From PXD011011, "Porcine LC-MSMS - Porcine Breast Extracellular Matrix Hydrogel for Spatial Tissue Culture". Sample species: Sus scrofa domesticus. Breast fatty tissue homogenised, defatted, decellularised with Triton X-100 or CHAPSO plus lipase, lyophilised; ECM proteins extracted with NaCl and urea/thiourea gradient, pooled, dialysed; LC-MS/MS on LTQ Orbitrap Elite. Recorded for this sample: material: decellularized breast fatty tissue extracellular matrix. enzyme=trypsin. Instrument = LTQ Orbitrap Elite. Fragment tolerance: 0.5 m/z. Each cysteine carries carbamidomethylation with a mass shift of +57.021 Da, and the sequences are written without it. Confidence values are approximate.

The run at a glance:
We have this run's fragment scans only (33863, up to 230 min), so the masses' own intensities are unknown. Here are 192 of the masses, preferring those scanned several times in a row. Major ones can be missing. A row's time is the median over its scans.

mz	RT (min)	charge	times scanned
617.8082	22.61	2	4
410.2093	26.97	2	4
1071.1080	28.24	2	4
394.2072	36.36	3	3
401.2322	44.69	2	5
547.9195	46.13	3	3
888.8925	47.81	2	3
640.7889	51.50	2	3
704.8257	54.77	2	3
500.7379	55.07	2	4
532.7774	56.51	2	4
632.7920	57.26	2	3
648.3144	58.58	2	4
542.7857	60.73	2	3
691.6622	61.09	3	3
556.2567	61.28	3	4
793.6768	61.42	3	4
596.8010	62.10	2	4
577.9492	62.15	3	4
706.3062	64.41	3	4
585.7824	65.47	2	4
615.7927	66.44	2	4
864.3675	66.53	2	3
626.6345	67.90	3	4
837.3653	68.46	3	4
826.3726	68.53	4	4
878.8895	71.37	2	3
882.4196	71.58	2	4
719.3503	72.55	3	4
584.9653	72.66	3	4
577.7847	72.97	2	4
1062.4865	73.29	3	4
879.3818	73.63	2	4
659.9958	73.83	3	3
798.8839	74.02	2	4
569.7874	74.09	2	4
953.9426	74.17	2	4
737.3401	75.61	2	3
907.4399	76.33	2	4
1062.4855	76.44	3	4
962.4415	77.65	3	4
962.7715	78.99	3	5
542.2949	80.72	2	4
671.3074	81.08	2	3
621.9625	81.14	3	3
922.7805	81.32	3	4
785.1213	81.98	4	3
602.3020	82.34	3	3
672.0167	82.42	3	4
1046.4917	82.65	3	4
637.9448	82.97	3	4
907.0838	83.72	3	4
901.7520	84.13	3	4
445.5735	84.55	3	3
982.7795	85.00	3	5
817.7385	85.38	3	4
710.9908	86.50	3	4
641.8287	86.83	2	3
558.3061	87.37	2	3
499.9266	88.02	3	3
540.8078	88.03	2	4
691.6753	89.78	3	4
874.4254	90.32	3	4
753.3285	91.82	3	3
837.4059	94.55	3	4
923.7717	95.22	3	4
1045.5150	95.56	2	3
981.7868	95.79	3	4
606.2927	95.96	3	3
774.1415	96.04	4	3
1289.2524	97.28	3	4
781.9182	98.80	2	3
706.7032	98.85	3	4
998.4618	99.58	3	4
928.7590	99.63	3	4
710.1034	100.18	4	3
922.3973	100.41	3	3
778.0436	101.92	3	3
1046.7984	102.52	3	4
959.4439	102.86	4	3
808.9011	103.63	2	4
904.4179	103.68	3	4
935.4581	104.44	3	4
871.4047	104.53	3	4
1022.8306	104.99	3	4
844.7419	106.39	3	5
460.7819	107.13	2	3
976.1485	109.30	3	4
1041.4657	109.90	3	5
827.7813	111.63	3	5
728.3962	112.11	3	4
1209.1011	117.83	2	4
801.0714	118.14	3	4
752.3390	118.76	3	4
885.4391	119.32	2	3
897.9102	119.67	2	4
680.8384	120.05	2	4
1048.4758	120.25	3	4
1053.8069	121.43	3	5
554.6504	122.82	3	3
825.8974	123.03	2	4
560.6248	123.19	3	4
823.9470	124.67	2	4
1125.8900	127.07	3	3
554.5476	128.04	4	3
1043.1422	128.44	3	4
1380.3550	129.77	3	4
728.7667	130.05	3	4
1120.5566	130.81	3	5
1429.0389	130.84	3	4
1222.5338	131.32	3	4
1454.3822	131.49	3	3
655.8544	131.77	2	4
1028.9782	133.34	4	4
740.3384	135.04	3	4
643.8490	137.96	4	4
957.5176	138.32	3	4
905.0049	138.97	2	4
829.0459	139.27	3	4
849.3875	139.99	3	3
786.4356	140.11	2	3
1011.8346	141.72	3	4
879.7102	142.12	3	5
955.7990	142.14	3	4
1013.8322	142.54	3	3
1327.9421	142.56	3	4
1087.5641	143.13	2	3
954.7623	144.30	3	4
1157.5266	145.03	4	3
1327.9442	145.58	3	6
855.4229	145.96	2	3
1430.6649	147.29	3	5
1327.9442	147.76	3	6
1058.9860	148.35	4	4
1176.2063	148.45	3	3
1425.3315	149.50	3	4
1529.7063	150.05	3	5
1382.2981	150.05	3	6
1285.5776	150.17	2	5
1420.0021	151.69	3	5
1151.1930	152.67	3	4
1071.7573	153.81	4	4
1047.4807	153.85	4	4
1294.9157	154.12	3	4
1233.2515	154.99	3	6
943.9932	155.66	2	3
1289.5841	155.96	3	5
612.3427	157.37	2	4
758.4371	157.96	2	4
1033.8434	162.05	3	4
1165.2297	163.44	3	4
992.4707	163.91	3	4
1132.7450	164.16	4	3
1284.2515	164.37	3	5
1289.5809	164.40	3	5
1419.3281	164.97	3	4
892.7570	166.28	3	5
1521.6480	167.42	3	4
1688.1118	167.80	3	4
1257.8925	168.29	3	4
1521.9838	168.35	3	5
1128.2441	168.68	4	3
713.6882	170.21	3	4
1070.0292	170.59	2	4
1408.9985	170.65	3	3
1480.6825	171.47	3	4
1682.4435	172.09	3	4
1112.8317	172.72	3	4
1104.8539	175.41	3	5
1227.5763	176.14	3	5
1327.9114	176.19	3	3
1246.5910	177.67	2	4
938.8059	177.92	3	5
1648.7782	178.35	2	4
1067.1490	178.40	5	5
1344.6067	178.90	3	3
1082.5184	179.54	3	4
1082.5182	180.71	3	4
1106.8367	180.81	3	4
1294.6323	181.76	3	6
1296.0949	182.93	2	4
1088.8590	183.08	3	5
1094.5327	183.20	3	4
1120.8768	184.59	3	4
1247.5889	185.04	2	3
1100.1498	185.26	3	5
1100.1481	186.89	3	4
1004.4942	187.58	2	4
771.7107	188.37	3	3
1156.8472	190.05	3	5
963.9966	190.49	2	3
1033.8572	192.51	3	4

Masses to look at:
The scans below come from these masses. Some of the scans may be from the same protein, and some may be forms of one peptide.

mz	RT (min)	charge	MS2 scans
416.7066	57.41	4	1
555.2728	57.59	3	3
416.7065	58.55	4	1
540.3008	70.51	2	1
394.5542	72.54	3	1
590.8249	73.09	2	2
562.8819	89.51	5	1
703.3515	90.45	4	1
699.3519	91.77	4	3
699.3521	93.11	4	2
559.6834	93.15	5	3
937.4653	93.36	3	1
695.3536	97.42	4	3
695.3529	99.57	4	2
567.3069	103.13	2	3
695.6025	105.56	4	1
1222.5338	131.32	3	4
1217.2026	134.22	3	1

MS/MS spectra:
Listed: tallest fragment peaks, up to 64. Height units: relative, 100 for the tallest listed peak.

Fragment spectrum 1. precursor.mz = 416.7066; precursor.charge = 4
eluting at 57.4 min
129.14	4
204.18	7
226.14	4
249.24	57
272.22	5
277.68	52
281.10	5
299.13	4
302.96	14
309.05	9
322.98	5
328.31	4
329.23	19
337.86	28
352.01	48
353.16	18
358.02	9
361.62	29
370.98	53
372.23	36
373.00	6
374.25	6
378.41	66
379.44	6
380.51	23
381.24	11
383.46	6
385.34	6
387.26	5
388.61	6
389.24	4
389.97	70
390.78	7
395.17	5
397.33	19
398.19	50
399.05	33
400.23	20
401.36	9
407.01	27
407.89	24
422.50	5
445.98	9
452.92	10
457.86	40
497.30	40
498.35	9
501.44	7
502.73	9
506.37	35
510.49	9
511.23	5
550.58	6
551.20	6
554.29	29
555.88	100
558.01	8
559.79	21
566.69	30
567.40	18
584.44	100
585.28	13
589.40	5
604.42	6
Peak identities:
249.24 → y5 2+
272.22 → y2
277.68 → y6 2+
329.23 → y3
389.24 → b4
389.97 → b13 3+
452.92 → y10 2+
457.86 → b10 2+
497.30 → y5
498.35 → y5 iso1
506.37 → b11 2+
554.29 → y6
555.88 → b12 2+
584.44 → b13 2+
Candidate peptides:
#1 GHHGDQGAPGPVGPAGPR, 99%
Protein: Alpha2 chain of type I collagen (COL1A2, A0A1S7J1Y9)

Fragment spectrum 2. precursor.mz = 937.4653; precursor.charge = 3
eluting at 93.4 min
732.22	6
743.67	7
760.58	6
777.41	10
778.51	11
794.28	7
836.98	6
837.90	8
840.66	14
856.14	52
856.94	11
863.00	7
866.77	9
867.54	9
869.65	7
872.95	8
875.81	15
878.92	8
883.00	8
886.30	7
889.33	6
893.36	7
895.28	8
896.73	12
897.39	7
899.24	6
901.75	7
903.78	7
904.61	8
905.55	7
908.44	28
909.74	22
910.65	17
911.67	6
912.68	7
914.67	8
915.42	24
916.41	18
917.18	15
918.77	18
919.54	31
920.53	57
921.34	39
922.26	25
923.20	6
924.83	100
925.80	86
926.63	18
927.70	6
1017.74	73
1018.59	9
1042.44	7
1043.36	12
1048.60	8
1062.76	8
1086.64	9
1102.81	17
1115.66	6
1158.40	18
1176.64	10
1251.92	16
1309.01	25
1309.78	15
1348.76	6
Peak identities:
777.41 → b8
840.66 → y18 2+
875.81 → y19 2+
918.77 → y29 3+
920.53 → y10
921.34 → y10 iso1
1017.74 → y22 2+
1048.60 → y12
1102.81 → y24 2+
1176.64 → y13
1251.92 → y27 2+
1309.01 → y28 2+
1348.76 → y15
Candidate peptides:
#1 GHNGLQGLP(ox)GLAGHHGDQGAP(ox)GPVGPAGPR, 30%
Protein: Alpha2 chain of type I collagen (COL1A2, A0A1S7J1Y9), if the peptide is right

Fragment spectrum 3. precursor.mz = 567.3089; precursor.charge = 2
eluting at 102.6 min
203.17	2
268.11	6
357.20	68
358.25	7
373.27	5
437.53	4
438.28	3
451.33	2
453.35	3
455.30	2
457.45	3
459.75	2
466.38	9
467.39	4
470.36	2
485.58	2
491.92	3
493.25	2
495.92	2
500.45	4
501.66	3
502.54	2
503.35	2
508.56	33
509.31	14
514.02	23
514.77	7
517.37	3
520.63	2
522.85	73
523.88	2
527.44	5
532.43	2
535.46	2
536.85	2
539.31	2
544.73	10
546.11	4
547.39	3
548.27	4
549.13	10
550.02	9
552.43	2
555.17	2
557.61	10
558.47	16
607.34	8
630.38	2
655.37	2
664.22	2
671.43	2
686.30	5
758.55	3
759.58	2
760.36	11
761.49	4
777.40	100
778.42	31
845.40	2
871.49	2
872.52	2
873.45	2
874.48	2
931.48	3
Peak identities:
357.20 → y4
358.25 → y4 iso1
466.38 → b10 2+
470.36 → y5
509.31 → y6-H2O
514.02 → b11-H2O 2+
522.85 → b11 2+
527.44 → y6
558.47 → prec-H2O 2+
607.34 → b6
655.37 → y7
760.36 → b8-NH3
761.49 → b8-NH3 iso1
777.40 → b8
778.42 → b8 iso1
931.48 → b10
Candidate peptides:
#1 GHNGLQGLPGLA, 99%
Protein: Alpha2 chain of type I collagen (COL1A2, A0A1S7J1Y9)

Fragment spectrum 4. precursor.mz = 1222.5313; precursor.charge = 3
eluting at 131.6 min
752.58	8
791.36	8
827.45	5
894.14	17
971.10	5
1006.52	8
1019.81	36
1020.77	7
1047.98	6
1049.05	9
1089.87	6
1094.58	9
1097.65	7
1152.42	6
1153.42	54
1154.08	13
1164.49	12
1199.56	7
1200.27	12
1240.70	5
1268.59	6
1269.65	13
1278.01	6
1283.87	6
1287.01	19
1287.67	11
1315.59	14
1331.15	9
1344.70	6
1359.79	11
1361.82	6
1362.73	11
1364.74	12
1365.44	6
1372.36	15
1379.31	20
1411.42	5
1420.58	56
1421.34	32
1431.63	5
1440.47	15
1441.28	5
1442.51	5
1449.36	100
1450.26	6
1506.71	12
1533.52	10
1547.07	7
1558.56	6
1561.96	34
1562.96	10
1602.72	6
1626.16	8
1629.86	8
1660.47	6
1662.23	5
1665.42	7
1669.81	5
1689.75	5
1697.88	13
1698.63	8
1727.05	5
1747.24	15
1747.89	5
Peak identities:
827.45 → b10
894.14 → y16 2+
971.10 → y18 2+
1006.52 → y8
1019.81 → y19 2+
1047.98 → y20 2+
1094.58 → b13
1153.42 → y9
1199.56 → b28 2+
1268.59 → y10
1287.01 → y25 2+
1287.67 → b15-NH3
1362.73 → y27-H2O 2+
1420.58 → y28 2+
1431.63 → y11
1533.52 → b34 2+
1602.72 → y14
1689.75 → y15
Candidate peptides:
#1 GSQGSQGPAGPP(ox)GPP(ox)GPP(ox)GPPGPSGGGYDFGYEGDFYR, 30%
Protein: Alpha2 chain of type I collagen (COL1A2, A0A1S7J1Y9), if the peptide is right

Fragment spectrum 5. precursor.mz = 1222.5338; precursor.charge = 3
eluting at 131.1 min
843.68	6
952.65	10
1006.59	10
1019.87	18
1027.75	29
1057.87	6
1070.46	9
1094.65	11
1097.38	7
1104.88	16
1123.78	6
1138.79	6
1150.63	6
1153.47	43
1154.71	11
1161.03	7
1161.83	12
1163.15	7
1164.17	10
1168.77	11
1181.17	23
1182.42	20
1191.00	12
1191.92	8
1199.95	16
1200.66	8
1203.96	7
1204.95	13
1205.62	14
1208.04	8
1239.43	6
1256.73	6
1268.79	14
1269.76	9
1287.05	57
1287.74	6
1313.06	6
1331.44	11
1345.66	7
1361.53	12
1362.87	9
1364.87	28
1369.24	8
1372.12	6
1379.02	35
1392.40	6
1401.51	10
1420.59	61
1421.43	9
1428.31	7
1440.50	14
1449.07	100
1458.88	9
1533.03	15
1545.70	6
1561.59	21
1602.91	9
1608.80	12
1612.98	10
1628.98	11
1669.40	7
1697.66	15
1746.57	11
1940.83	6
Peak identities: no assignments
Candidate peptides: unassigned

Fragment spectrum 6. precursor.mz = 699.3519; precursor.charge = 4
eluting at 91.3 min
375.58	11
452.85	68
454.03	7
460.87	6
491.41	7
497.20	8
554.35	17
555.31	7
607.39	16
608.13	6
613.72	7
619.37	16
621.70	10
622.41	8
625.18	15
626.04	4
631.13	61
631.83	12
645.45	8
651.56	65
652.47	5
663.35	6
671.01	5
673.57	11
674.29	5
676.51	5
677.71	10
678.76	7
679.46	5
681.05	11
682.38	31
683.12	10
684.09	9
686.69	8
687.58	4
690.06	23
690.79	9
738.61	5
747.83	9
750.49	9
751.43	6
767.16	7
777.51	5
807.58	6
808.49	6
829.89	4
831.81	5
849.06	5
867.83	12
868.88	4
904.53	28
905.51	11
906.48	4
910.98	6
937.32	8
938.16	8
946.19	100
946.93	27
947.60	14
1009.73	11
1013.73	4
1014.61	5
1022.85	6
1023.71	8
Peak identities:
452.85 → y10 2+
554.35 → y6
555.31 → y6 iso1
607.39 → b6
631.13 → b20 3+
673.57 → y22 3+
682.38 → b22 3+
747.83 → b24 3+
750.49 → y8
777.51 → b8
807.58 → y9
867.83 → y28 3+ or y19 2+
904.53 → y10
905.51 → y10 iso1
946.19 → b20 2+
947.60 → b10
1009.73 → y22 2+
Candidate peptides:
#1 GHNGLQGLP(ox)GLAGHHGDQGAPGPVGPAGPR, 40%
Protein: Alpha2 chain of type I collagen (COL1A2, A0A1S7J1Y9), if the peptide is right

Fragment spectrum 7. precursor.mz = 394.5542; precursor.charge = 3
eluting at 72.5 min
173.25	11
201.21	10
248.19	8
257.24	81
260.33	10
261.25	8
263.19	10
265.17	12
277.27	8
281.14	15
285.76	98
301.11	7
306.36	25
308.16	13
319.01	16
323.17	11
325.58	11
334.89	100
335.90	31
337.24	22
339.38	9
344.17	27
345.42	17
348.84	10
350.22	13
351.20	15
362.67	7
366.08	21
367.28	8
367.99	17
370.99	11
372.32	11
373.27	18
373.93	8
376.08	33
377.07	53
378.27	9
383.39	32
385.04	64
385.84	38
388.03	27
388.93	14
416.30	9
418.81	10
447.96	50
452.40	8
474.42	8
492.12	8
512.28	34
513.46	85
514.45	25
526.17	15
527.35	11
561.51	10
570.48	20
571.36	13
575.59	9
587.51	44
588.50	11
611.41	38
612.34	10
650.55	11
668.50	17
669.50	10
Peak identities:
285.76 → y6 2+
306.36 → b7 2+
334.89 → b8 2+
370.99 → y8 2+
383.39 → b9 2+
416.30 → y4
418.81 → b10 2+
447.96 → y10 2+
512.28 → b6 or y11 2+
513.46 → y5
514.45 → y5 iso1
570.48 → y6
611.41 → b7
612.34 → b7 iso1
668.50 → b8
Candidate peptides:
#1 TGQPGAVGPAGIR selected as M+1, 99%
Protein: Alpha2 chain of type I collagen (COL1A2, A0A1S7J1Y9)

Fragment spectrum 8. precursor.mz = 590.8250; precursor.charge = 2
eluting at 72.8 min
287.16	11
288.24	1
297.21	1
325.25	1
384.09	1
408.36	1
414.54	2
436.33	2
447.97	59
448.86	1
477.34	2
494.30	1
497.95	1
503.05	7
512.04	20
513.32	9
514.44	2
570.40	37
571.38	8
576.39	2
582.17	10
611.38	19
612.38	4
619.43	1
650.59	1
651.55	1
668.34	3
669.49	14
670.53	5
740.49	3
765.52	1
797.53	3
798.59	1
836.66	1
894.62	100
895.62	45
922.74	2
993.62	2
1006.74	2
Peak identities:
287.16 → b3
447.97 → y10 2+
512.04 → y11 2+
513.32 → y5
514.44 → y5 iso1
570.40 → y6
571.38 → y6 iso1
582.17 → prec-H2O 2+
611.38 → b7
612.38 → b7 iso1
668.34 → b8
669.49 → y7
670.53 → y7 iso1
740.49 → y8
797.53 → y9
798.59 → y9 iso1
894.62 → y10
895.62 → y10 iso1
Candidate peptides:
#1 TGQPGAVGPAGIR, 99%
Protein: Alpha2 chain of type I collagen (COL1A2, A0A1S7J1Y9)

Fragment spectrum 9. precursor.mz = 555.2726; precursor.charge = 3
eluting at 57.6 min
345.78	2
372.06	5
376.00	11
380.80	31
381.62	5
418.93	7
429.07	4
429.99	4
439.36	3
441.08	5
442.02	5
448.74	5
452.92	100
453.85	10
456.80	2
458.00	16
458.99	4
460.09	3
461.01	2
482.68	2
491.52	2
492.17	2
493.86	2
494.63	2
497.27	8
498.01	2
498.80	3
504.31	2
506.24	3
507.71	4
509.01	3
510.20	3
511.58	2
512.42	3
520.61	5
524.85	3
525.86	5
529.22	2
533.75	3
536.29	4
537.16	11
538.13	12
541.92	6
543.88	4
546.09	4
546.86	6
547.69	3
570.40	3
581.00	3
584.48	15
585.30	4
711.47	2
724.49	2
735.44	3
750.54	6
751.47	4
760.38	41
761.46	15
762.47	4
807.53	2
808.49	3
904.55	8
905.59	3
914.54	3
Same neutral mass as scan 1, at another charge and at about the same time. Shared peaks include scan 1's b10 2+, b13 2+ and y10 2+.
Peak identities:
376.00 → y8 2+
380.80 → b8 2+
452.92 → y10 2+
458.00 → b10 2+
584.48 → b13 2+
750.54 → y8
751.47 → y8 iso1
760.38 → b8
761.46 → b8 iso1
807.53 → y9
904.55 → y10
905.59 → y10 iso1
914.54 → b10
Candidate peptides:
#1 GHHGDQGAPGPVGPAGPR, 90%
Protein: Alpha2 chain of type I collagen (COL1A2, A0A1S7J1Y9)

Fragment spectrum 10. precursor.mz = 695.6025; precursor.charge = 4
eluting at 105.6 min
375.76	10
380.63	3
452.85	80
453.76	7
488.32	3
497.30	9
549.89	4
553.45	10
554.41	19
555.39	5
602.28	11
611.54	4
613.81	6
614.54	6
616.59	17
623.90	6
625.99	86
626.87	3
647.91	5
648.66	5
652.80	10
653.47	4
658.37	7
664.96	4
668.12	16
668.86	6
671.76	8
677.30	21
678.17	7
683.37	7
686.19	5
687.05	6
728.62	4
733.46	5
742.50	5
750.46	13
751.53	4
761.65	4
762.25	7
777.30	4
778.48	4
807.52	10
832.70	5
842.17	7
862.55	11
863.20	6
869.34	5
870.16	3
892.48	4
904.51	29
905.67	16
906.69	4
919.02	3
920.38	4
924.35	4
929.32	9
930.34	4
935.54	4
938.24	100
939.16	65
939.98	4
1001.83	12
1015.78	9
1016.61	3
Peak identities:
375.76 → y8 2+
452.85 → y10 2+
497.30 → y5
554.41 → y6
555.39 → y6 iso1
602.28 → b19 3+
625.99 → b20 3+
653.47 → y7
668.12 → y22 3+
677.30 → b22 3+
733.46 → y8-NH3
750.46 → y8
751.53 → y8 iso1
807.52 → y9
904.51 → y10
905.67 → y10 iso1
938.24 → b20 2+
1001.83 → y22 2+
Candidate peptides:
#1 GHNGLQGLPGLAGHHGDQGAPGPVGPAGPR selected as M+1, 70%
#2 GHN(deam)GLQGLPGLAGHHGDQGAPGPVGPAGPR, 15%
Protein: Alpha2 chain of type I collagen (COL1A2, A0A1S7J1Y9)

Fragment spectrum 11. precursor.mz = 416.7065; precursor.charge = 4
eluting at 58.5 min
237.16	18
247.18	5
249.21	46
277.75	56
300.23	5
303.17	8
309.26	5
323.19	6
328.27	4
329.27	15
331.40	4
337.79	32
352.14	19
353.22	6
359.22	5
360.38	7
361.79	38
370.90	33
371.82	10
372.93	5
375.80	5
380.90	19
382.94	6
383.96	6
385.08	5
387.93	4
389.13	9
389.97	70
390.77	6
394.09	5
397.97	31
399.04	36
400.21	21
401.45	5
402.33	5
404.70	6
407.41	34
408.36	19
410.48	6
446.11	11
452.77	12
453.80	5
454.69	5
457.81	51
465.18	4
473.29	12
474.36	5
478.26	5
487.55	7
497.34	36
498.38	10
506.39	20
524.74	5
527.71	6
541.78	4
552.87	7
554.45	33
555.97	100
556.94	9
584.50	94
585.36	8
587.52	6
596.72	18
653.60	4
The same precursor as scan 1. The peaks in common include scan 1's b12 2+, b13 2+, y3, y5, y5 2+, y6, y6 2+ and y10 2+.
Peak identities:
249.21 → y5 2+
277.75 → y6 2+
329.27 → y3
380.90 → b8 2+
389.13 → b4
446.11 → b15 3+
452.77 → y10 2+
457.81 → b10 2+
497.34 → y5
498.38 → y5 iso1
506.39 → b11 2+
554.45 → y6
555.97 → b12 2+
584.50 → b13 2+
Candidate peptides:
#1 GHHGDQGAPGPVGPAGPR, 99%
Protein: Alpha2 chain of type I collagen (COL1A2, A0A1S7J1Y9)

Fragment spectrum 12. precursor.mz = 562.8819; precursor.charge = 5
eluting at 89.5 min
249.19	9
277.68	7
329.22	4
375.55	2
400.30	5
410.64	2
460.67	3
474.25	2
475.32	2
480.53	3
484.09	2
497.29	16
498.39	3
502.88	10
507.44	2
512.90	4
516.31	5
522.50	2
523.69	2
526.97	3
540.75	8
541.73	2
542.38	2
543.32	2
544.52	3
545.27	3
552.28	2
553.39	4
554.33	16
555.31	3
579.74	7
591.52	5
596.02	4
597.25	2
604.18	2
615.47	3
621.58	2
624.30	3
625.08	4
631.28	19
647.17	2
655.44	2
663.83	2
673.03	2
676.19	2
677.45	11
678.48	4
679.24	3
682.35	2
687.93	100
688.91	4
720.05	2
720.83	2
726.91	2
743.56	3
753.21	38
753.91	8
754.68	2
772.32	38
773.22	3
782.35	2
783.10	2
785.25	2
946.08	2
Peak identities:
249.19 → y5 2+
329.22 → y3
400.30 → y4
497.29 → y5
498.39 → y5 iso1
554.33 → y6
555.31 → y6 iso1
631.28 → b20 3+
687.93 → b22 3+
743.56 → y16 2+
753.21 → b24 3+
772.32 → b25 3+
Candidate peptides:
#1 GHNGLQGLP(ox)GLAGHHGDQGAP(ox)GPVGPAGPR, 30%
Protein: Alpha2 chain of type I collagen (COL1A2, A0A1S7J1Y9), if the peptide is right

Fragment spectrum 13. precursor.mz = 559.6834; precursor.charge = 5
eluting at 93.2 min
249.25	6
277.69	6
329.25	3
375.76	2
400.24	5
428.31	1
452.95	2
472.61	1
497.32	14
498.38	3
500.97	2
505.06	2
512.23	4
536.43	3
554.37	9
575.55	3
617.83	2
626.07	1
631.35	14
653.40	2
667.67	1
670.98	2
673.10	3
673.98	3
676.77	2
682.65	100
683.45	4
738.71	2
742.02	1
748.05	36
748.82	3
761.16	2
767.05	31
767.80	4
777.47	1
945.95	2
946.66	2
Peak identities:
249.25 → y5 2+
277.69 → y6 2+
329.25 → y3
375.76 → y8 2+
400.24 → y4
452.95 → y10 2+
497.32 → y5
498.38 → y5 iso1
554.37 → y6
631.35 → b20 3+
653.40 → y7
682.65 → b22 3+
748.05 → b24 3+
767.05 → b25 3+
777.47 → b8
Candidate peptides:
#1 GHNGLQGLP(ox)GLAGHHGDQGAPGPVGPAGPR, 30%
Protein: Alpha2 chain of type I collagen (COL1A2, A0A1S7J1Y9), if the peptide is right

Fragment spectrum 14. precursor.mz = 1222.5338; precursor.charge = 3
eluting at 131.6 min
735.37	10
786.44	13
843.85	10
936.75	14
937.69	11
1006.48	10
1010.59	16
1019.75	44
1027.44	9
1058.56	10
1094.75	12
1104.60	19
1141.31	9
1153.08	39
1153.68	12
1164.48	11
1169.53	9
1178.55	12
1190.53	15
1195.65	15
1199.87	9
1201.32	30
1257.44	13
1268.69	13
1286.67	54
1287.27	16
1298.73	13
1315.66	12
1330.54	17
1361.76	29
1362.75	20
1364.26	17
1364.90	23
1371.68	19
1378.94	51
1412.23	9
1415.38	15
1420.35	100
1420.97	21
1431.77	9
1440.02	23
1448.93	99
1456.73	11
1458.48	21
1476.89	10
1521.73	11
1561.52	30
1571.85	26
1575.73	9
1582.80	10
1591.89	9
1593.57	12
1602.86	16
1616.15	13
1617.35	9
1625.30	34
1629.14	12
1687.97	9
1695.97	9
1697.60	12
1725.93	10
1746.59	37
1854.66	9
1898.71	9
Peak identities:
786.44 → y6
1006.48 → y8
1019.75 → y19 2+
1094.75 → b13
1104.60 → y21 2+
1153.08 → y22 2+
1153.68 → y9
1199.87 → b28 2+
1257.44 → b29 2+
1268.69 → y10
1286.67 → y25 2+
1361.76 → b16
1362.75 → b16 iso1
1371.68 → y27 2+
1420.35 → y28 2+
1431.77 → y11
1448.93 → y29 2+
1561.52 → y32 2+
1571.85 → b18
1602.86 → y14
1625.30 → y33 2+
1697.60 → y35 2+
1725.93 → b20
1746.59 → b37 2+
Candidate peptides:
#1 GSQGSQGPAGPP(ox)GPP(ox)GPP(ox)GPPGPSGGGYDFGYEGDFYR, 25%
#2 GSQGSQGPAGPP(ox)GPP(ox)GPPGPP(ox)GPSGGGYDFGYEGDFYR, 10%
The doubt is over which residue is modified.
Protein: Alpha2 chain of type I collagen (COL1A2, A0A1S7J1Y9), if the peptide is right

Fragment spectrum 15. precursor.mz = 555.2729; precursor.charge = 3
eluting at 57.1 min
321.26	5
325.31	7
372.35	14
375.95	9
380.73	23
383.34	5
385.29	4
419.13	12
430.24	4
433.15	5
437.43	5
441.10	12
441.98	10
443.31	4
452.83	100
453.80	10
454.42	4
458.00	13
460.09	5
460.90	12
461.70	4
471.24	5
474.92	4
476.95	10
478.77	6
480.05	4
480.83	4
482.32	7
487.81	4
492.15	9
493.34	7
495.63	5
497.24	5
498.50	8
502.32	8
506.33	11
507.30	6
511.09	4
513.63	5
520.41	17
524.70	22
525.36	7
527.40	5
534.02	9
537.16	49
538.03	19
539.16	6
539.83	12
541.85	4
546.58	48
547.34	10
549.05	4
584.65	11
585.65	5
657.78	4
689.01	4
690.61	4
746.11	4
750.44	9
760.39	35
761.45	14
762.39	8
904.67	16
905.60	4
Peak identities:
375.95 → y8 2+
380.73 → b8 2+
452.83 → y10 2+
458.00 → b10 2+
506.33 → b11 2+
584.65 → b13 2+
750.44 → y8
760.39 → b8
761.45 → b8 iso1
904.67 → y10
905.60 → y10 iso1
Candidate peptides:
#1 GHHGDQGAPGPVGPAGPR, 45%
Protein: Alpha2 chain of type I collagen (COL1A2, A0A1S7J1Y9), if the peptide is right

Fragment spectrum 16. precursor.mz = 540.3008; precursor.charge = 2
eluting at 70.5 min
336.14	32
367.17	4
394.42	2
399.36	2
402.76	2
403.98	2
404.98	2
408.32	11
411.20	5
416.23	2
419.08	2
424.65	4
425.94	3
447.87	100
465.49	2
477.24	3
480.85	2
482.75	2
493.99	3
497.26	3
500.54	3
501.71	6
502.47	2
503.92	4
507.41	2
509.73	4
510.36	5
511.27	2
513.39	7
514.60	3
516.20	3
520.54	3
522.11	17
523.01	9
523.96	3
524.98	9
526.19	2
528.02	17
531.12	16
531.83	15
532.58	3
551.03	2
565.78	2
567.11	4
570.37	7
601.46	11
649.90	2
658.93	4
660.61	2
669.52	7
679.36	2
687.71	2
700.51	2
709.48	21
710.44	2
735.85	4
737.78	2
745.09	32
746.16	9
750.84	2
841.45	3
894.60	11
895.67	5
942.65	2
Relative to scan 8, this peptide measures about 101.05 Da lighter. The peaks in common include scan 8's y5, y6, y7, y10 and y10 2+. Shifted by that mass: that scan's b7 to 510.36 (b6 here).
Peak identities:
411.20 → b5
447.87 → y10 2+
510.36 → b6
513.39 → y5
570.37 → y6
669.52 → y7
894.60 → y10
895.67 → y10 iso1
Candidate peptides:
#1 GQPGAVGPAGIR, 99%
Protein: Alpha2 chain of type I collagen (COL1A2, A0A1S7J1Y9)

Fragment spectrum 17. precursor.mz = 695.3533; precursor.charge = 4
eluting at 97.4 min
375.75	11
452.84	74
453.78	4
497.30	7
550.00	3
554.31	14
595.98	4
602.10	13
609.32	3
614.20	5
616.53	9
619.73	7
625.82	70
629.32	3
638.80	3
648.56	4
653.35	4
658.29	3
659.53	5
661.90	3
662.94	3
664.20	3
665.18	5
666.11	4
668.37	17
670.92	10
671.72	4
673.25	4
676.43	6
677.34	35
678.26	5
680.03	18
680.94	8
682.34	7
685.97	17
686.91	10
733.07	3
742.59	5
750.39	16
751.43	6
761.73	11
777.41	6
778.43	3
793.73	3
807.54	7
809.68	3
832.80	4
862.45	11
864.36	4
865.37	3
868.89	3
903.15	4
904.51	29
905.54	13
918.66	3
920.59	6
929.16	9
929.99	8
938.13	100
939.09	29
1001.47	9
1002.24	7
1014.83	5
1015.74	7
Relative to scan 1, this peptide measures about 1114.59 Da heavier. The peaks in common include that scan's y5, y6 and y10 2+.
Peak identities:
375.75 → y8 2+
452.84 → y10 2+
497.30 → y5
554.31 → y6
602.10 → b19 3+
625.82 → b20 3+
653.35 → y7
664.20 → b7
668.37 → y22 3+
677.34 → b22 3+
750.39 → y8
751.43 → y8 iso1
777.41 → b8
778.43 → b8 iso1
807.54 → y9
862.45 → y28 3+
904.51 → y10
905.54 → y10 iso1
929.16 → b20-H2O 2+
938.13 → b20 2+
1001.47 → y22 2+
Candidate peptides:
#1 GHNGLQGLPGLAGHHGDQGAPGPVGPAGPR, 99%
Protein: Alpha2 chain of type I collagen (COL1A2, A0A1S7J1Y9)

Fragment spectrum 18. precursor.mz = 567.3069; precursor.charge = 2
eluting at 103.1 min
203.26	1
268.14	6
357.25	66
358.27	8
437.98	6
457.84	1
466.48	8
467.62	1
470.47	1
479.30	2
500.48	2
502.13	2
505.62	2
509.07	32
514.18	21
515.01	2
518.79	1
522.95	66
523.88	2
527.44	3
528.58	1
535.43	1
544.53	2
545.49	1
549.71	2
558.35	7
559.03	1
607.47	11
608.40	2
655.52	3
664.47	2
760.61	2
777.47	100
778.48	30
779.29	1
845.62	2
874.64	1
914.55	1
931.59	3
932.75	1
Same precursor as scan 3. Shared peaks include scan 3's b6, b8, b10, b10 2+, b11 2+, y4, y6 and y7.
Peak identities:
203.26 → y2
357.25 → y4
358.27 → y4 iso1
437.98 → b9 2+
466.48 → b10 2+
479.30 → b5
514.18 → b11-H2O 2+ or b11-NH3 2+
522.95 → b11 2+
527.44 → y6
528.58 → y6 iso1
558.35 → prec-H2O 2+
607.47 → b6
608.40 → b6 iso1
655.52 → y7
760.61 → b8-NH3
777.47 → b8
778.48 → b8 iso1
931.59 → b10
932.75 → b10 iso1
Candidate peptides:
#1 GHNGLQGLPGLA, 99%
Protein: Alpha2 chain of type I collagen (COL1A2, A0A1S7J1Y9)

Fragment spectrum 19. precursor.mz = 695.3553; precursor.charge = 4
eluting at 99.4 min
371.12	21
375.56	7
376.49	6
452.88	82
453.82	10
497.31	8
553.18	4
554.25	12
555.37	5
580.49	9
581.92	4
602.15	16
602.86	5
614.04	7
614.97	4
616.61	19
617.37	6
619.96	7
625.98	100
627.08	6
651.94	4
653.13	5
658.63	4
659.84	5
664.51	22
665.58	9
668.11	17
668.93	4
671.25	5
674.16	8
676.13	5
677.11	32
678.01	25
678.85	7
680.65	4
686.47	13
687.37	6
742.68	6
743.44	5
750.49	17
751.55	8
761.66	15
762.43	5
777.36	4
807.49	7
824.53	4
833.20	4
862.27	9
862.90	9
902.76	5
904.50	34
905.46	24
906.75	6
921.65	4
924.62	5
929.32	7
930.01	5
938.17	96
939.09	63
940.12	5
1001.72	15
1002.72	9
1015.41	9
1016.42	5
The same precursor as scan 17, but 2 min later. Shared peaks include scan 17's y6, y8, y9, y10, y10 2+, y22 2+, y22 3+ and y28 3+.
Peak identities:
452.88 → y10 2+
497.31 → y5
554.25 → y6
555.37 → y6 iso1
602.15 → b19 3+
625.98 → b20 3+
664.51 → b7
665.58 → b7 iso1
668.11 → y22 3+
677.11 → b22 3+
750.49 → y8
751.55 → y8 iso1
761.66 → b25 3+ or y25-H2O 3+
777.36 → b8
807.49 → y9
862.27 → y28 3+
904.50 → y10
905.46 → y10 iso1
924.62 → y20 2+
938.17 → b20 2+
1001.72 → y22 2+
1015.41 → b22 2+ or y12-NH3
Candidate peptides:
#1 GHNGLQGLPGLAGHHGDQGAPGPVGPAGPR, 90%
Protein: Alpha2 chain of type I collagen (COL1A2, A0A1S7J1Y9)

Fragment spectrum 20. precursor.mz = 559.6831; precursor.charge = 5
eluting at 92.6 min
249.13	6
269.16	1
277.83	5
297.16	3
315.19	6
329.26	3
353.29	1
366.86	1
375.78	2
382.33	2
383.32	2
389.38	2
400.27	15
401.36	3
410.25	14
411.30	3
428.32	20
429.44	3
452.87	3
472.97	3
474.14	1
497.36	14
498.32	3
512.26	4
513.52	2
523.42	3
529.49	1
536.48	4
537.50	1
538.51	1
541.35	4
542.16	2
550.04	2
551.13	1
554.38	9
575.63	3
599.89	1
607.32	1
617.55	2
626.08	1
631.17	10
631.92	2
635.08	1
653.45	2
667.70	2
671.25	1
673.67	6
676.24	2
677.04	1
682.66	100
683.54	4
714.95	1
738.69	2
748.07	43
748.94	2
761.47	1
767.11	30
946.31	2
Peak identities:
277.83 → y6 2+
329.26 → y3
375.78 → y8 2+
382.33 → y4-H2O
400.27 → y4
401.36 → y4 iso1
452.87 → y10 2+
497.36 → y5
498.32 → y5 iso1
554.38 → y6
631.17 → b20 3+
653.45 → y7
682.66 → b22 3+
748.07 → b24 3+
767.11 → b25 3+ or y25-H2O 3+
Candidate peptides:
#1 GHNGLQGLP(ox)GLAGHHGDQGAPGPVGPAGPR, 35%
Protein: Alpha2 chain of type I collagen (COL1A2, A0A1S7J1Y9), if the peptide is right

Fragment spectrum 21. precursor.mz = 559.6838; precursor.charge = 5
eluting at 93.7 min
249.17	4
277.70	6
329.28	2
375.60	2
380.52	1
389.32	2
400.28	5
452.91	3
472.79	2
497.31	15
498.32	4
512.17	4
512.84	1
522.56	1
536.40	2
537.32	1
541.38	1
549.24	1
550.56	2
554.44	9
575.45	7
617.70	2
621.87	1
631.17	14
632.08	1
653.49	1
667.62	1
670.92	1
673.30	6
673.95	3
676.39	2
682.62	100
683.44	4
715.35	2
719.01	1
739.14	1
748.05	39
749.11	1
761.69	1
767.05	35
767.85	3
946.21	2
Peak identities: no assignments
Candidate peptides: unassigned

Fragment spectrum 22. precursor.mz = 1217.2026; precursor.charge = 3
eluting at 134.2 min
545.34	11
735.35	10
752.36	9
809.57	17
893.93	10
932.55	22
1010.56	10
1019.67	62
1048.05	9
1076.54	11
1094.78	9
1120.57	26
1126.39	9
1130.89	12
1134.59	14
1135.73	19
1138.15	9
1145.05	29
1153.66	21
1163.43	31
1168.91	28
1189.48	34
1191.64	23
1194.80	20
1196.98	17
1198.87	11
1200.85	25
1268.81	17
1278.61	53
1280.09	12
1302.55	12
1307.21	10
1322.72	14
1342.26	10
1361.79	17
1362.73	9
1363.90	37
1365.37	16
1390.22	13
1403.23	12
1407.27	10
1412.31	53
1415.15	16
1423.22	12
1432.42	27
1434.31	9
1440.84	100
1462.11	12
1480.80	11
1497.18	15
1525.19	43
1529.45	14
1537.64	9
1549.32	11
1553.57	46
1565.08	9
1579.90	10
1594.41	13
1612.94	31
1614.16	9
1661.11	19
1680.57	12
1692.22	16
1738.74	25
Peak identities:
545.34 → b6
809.57 → b10-H2O
932.55 → b22 2+ or y7-NH3
1019.67 → y19 2+
1048.05 → y20 2+
1076.54 → b13-H2O
1094.78 → b13
1145.05 → y22 2+
1153.66 → y9
1191.64 → b14
1268.81 → y10
1278.61 → y25 2+
1307.21 → y26 2+
1322.72 → b30 2+
1342.26 → b31-H2O 2+
1361.79 → b16
1362.73 → b16 iso1
1363.90 → y27 2+
1412.31 → y28 2+
1440.84 → y29 2+ or b17-H2O
1497.18 → b33 2+
1553.57 → y32 2+
1612.94 → b19
1661.11 → y34 2+
1680.57 → y35-H2O 2+
1738.74 → b37 2+
Candidate peptides:
#1 GSQGSQGPAGPP(ox)GPP(ox)GPPGPPGPSGGGYDFGYEGDFYR, 30%
#2 GSQGSQGPAGPP(ox)GP(ox)PGPPGPPGPSGGGYDFGYEGDFYR, 5%
The doubt is over which residue is modified.
Protein: Alpha2 chain of type I collagen (COL1A2, A0A1S7J1Y9), if the peptide is right

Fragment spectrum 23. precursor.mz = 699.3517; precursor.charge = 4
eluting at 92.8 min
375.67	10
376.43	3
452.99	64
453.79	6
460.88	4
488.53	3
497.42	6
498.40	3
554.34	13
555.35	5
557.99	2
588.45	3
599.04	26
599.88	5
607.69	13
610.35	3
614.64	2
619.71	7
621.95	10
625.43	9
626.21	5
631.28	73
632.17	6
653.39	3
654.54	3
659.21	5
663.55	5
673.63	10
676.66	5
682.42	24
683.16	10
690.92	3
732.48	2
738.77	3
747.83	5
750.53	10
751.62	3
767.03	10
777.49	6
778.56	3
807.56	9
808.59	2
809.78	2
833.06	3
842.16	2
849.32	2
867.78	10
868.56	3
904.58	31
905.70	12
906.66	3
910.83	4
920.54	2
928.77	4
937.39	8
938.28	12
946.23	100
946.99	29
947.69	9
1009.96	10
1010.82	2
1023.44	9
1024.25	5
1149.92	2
Relative to scan 19, this peptide measures about 15.99 Da heavier. Recurring here: that scan's b8, y5, y6, y8, y9, y10 and y10 2+. Shifted by that mass, divided by the ion's charge: that scan's b19 3+ to 607.69, b20 2+ to 946.23, b20 3+ to 631.28, b22 3+ to 682.42, y22 2+ to 1009.96.
Peak identities:
452.99 → y10 2+
497.42 → y5
498.40 → y5 iso1
554.34 → y6
555.35 → y6 iso1
607.69 → b19 3+
631.28 → b20 3+
653.39 → y7
673.63 → y22 3+
682.42 → b22 3+
750.53 → y8
751.62 → y8 iso1
767.03 → b25 3+ or y25-H2O 3+
777.49 → b8
778.56 → b8 iso1
807.56 → y9
808.59 → y9 iso1
867.78 → y28 3+ or y19 2+
904.58 → y10
905.70 → y10 iso1
946.23 → b20 2+
947.69 → b10
1009.96 → y22 2+
1023.44 → b22 2+
Candidate peptides:
#1 GHNGLQGLP(ox)GLAGHHGDQGAPGPVGPAGPR, 65%
Protein: Alpha2 chain of type I collagen (COL1A2, A0A1S7J1Y9), if the peptide is right

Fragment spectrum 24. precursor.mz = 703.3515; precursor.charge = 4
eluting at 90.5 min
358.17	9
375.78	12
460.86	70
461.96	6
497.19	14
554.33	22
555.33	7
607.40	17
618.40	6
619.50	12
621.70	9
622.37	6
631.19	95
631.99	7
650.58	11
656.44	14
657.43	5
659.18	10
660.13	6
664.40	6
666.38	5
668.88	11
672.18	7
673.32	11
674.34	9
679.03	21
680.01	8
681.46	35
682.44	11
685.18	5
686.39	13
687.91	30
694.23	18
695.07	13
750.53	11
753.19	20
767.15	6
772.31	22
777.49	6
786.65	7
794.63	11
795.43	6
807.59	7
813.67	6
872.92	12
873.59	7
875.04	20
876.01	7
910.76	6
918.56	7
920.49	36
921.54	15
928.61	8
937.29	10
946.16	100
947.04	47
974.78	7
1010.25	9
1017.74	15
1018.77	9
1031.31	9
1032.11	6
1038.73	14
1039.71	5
Peak identities:
375.78 → y8 2+
460.86 → y10 2+
497.19 → y5
554.33 → y6
555.33 → y6 iso1
607.40 → b6 or b19 3+
631.19 → b20 3+
664.40 → b7
668.88 → b21 3+
687.91 → b22 3+
750.53 → y8
753.19 → b24 3+
772.31 → b25 3+ or y25-H2O 3+
777.49 → b8
807.59 → y9
872.92 → b18-H2O 2+ or y28 3+
920.49 → y10
921.54 → y10 iso1
946.16 → b20 2+
1017.74 → y22 2+
1031.31 → b22 2+
Candidate peptides:
#1 GHNGLQGLP(ox)GLAGHHGDQGAP(ox)GPVGPAGPR, 35%
Protein: Alpha2 chain of type I collagen (COL1A2, A0A1S7J1Y9), if the peptide is right

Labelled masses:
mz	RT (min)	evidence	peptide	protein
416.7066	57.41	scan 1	GHHGDQGAPGPVGPAGPR	COL1A2
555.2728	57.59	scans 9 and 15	GHHGDQGAPGPVGPAGPR	COL1A2
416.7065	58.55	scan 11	GHHGDQGAPGPVGPAGPR	COL1A2
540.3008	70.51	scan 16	GQPGAVGPAGIR	COL1A2
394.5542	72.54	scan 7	TGQPGAVGPAGIR selected as M+1	COL1A2
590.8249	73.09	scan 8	TGQPGAVGPAGIR	COL1A2
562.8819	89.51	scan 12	GHNGLQGLP(ox)GLAGHHGDQGAP(ox)GPVGPAGPR (only a guess)	COL1A2, if the peptide is right
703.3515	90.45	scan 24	GHNGLQGLP(ox)GLAGHHGDQGAP(ox)GPVGPAGPR (only a guess)	COL1A2, if the peptide is right
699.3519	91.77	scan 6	GHNGLQGLP(ox)GLAGHHGDQGAPGPVGPAGPR (only a guess)	COL1A2, if the peptide is right
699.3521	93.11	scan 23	GHNGLQGLP(ox)GLAGHHGDQGAPGPVGPAGPR (uncertain)	COL1A2, if the peptide is right
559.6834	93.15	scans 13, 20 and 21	GHNGLQGLP(ox)GLAGHHGDQGAPGPVGPAGPR (only a guess)	COL1A2, if the peptide is right
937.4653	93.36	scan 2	GHNGLQGLP(ox)GLAGHHGDQGAP(ox)GPVGPAGPR (only a guess)	COL1A2, if the peptide is right
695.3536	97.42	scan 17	GHNGLQGLPGLAGHHGDQGAPGPVGPAGPR	COL1A2
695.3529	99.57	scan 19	GHNGLQGLPGLAGHHGDQGAPGPVGPAGPR	COL1A2
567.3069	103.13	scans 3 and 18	GHNGLQGLPGLA	COL1A2
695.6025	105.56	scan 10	GHNGLQGLPGLAGHHGDQGAPGPVGPAGPR selected as M+1 (modification uncertain)	COL1A2
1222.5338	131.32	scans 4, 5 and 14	GSQGSQGPAGPP(ox)GPP(ox)GPP(ox)GPPGPSGGGYDFGYEGDFYR (only a guess)	COL1A2, if the peptide is right
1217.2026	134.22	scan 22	GSQGSQGPAGPP(ox)GPP(ox)GPPGPPGPSGGGYDFGYEGDFYR (only a guess)	COL1A2, if the peptide is right

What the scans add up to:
- Scans 1, 3, 7, 8, 9, 10, 11, 16, 17, 18 and 19: 5 peptides of Alpha2 chain of type I collagen (COL1A2, A0A1S7J1Y9). These scans cover residues 1024-1053 and 1068-1080 of its 1366 residues. Scans 2, 4, 6, 12, 13, 14, 15, 20, 22, 23 and 24 may belong here too.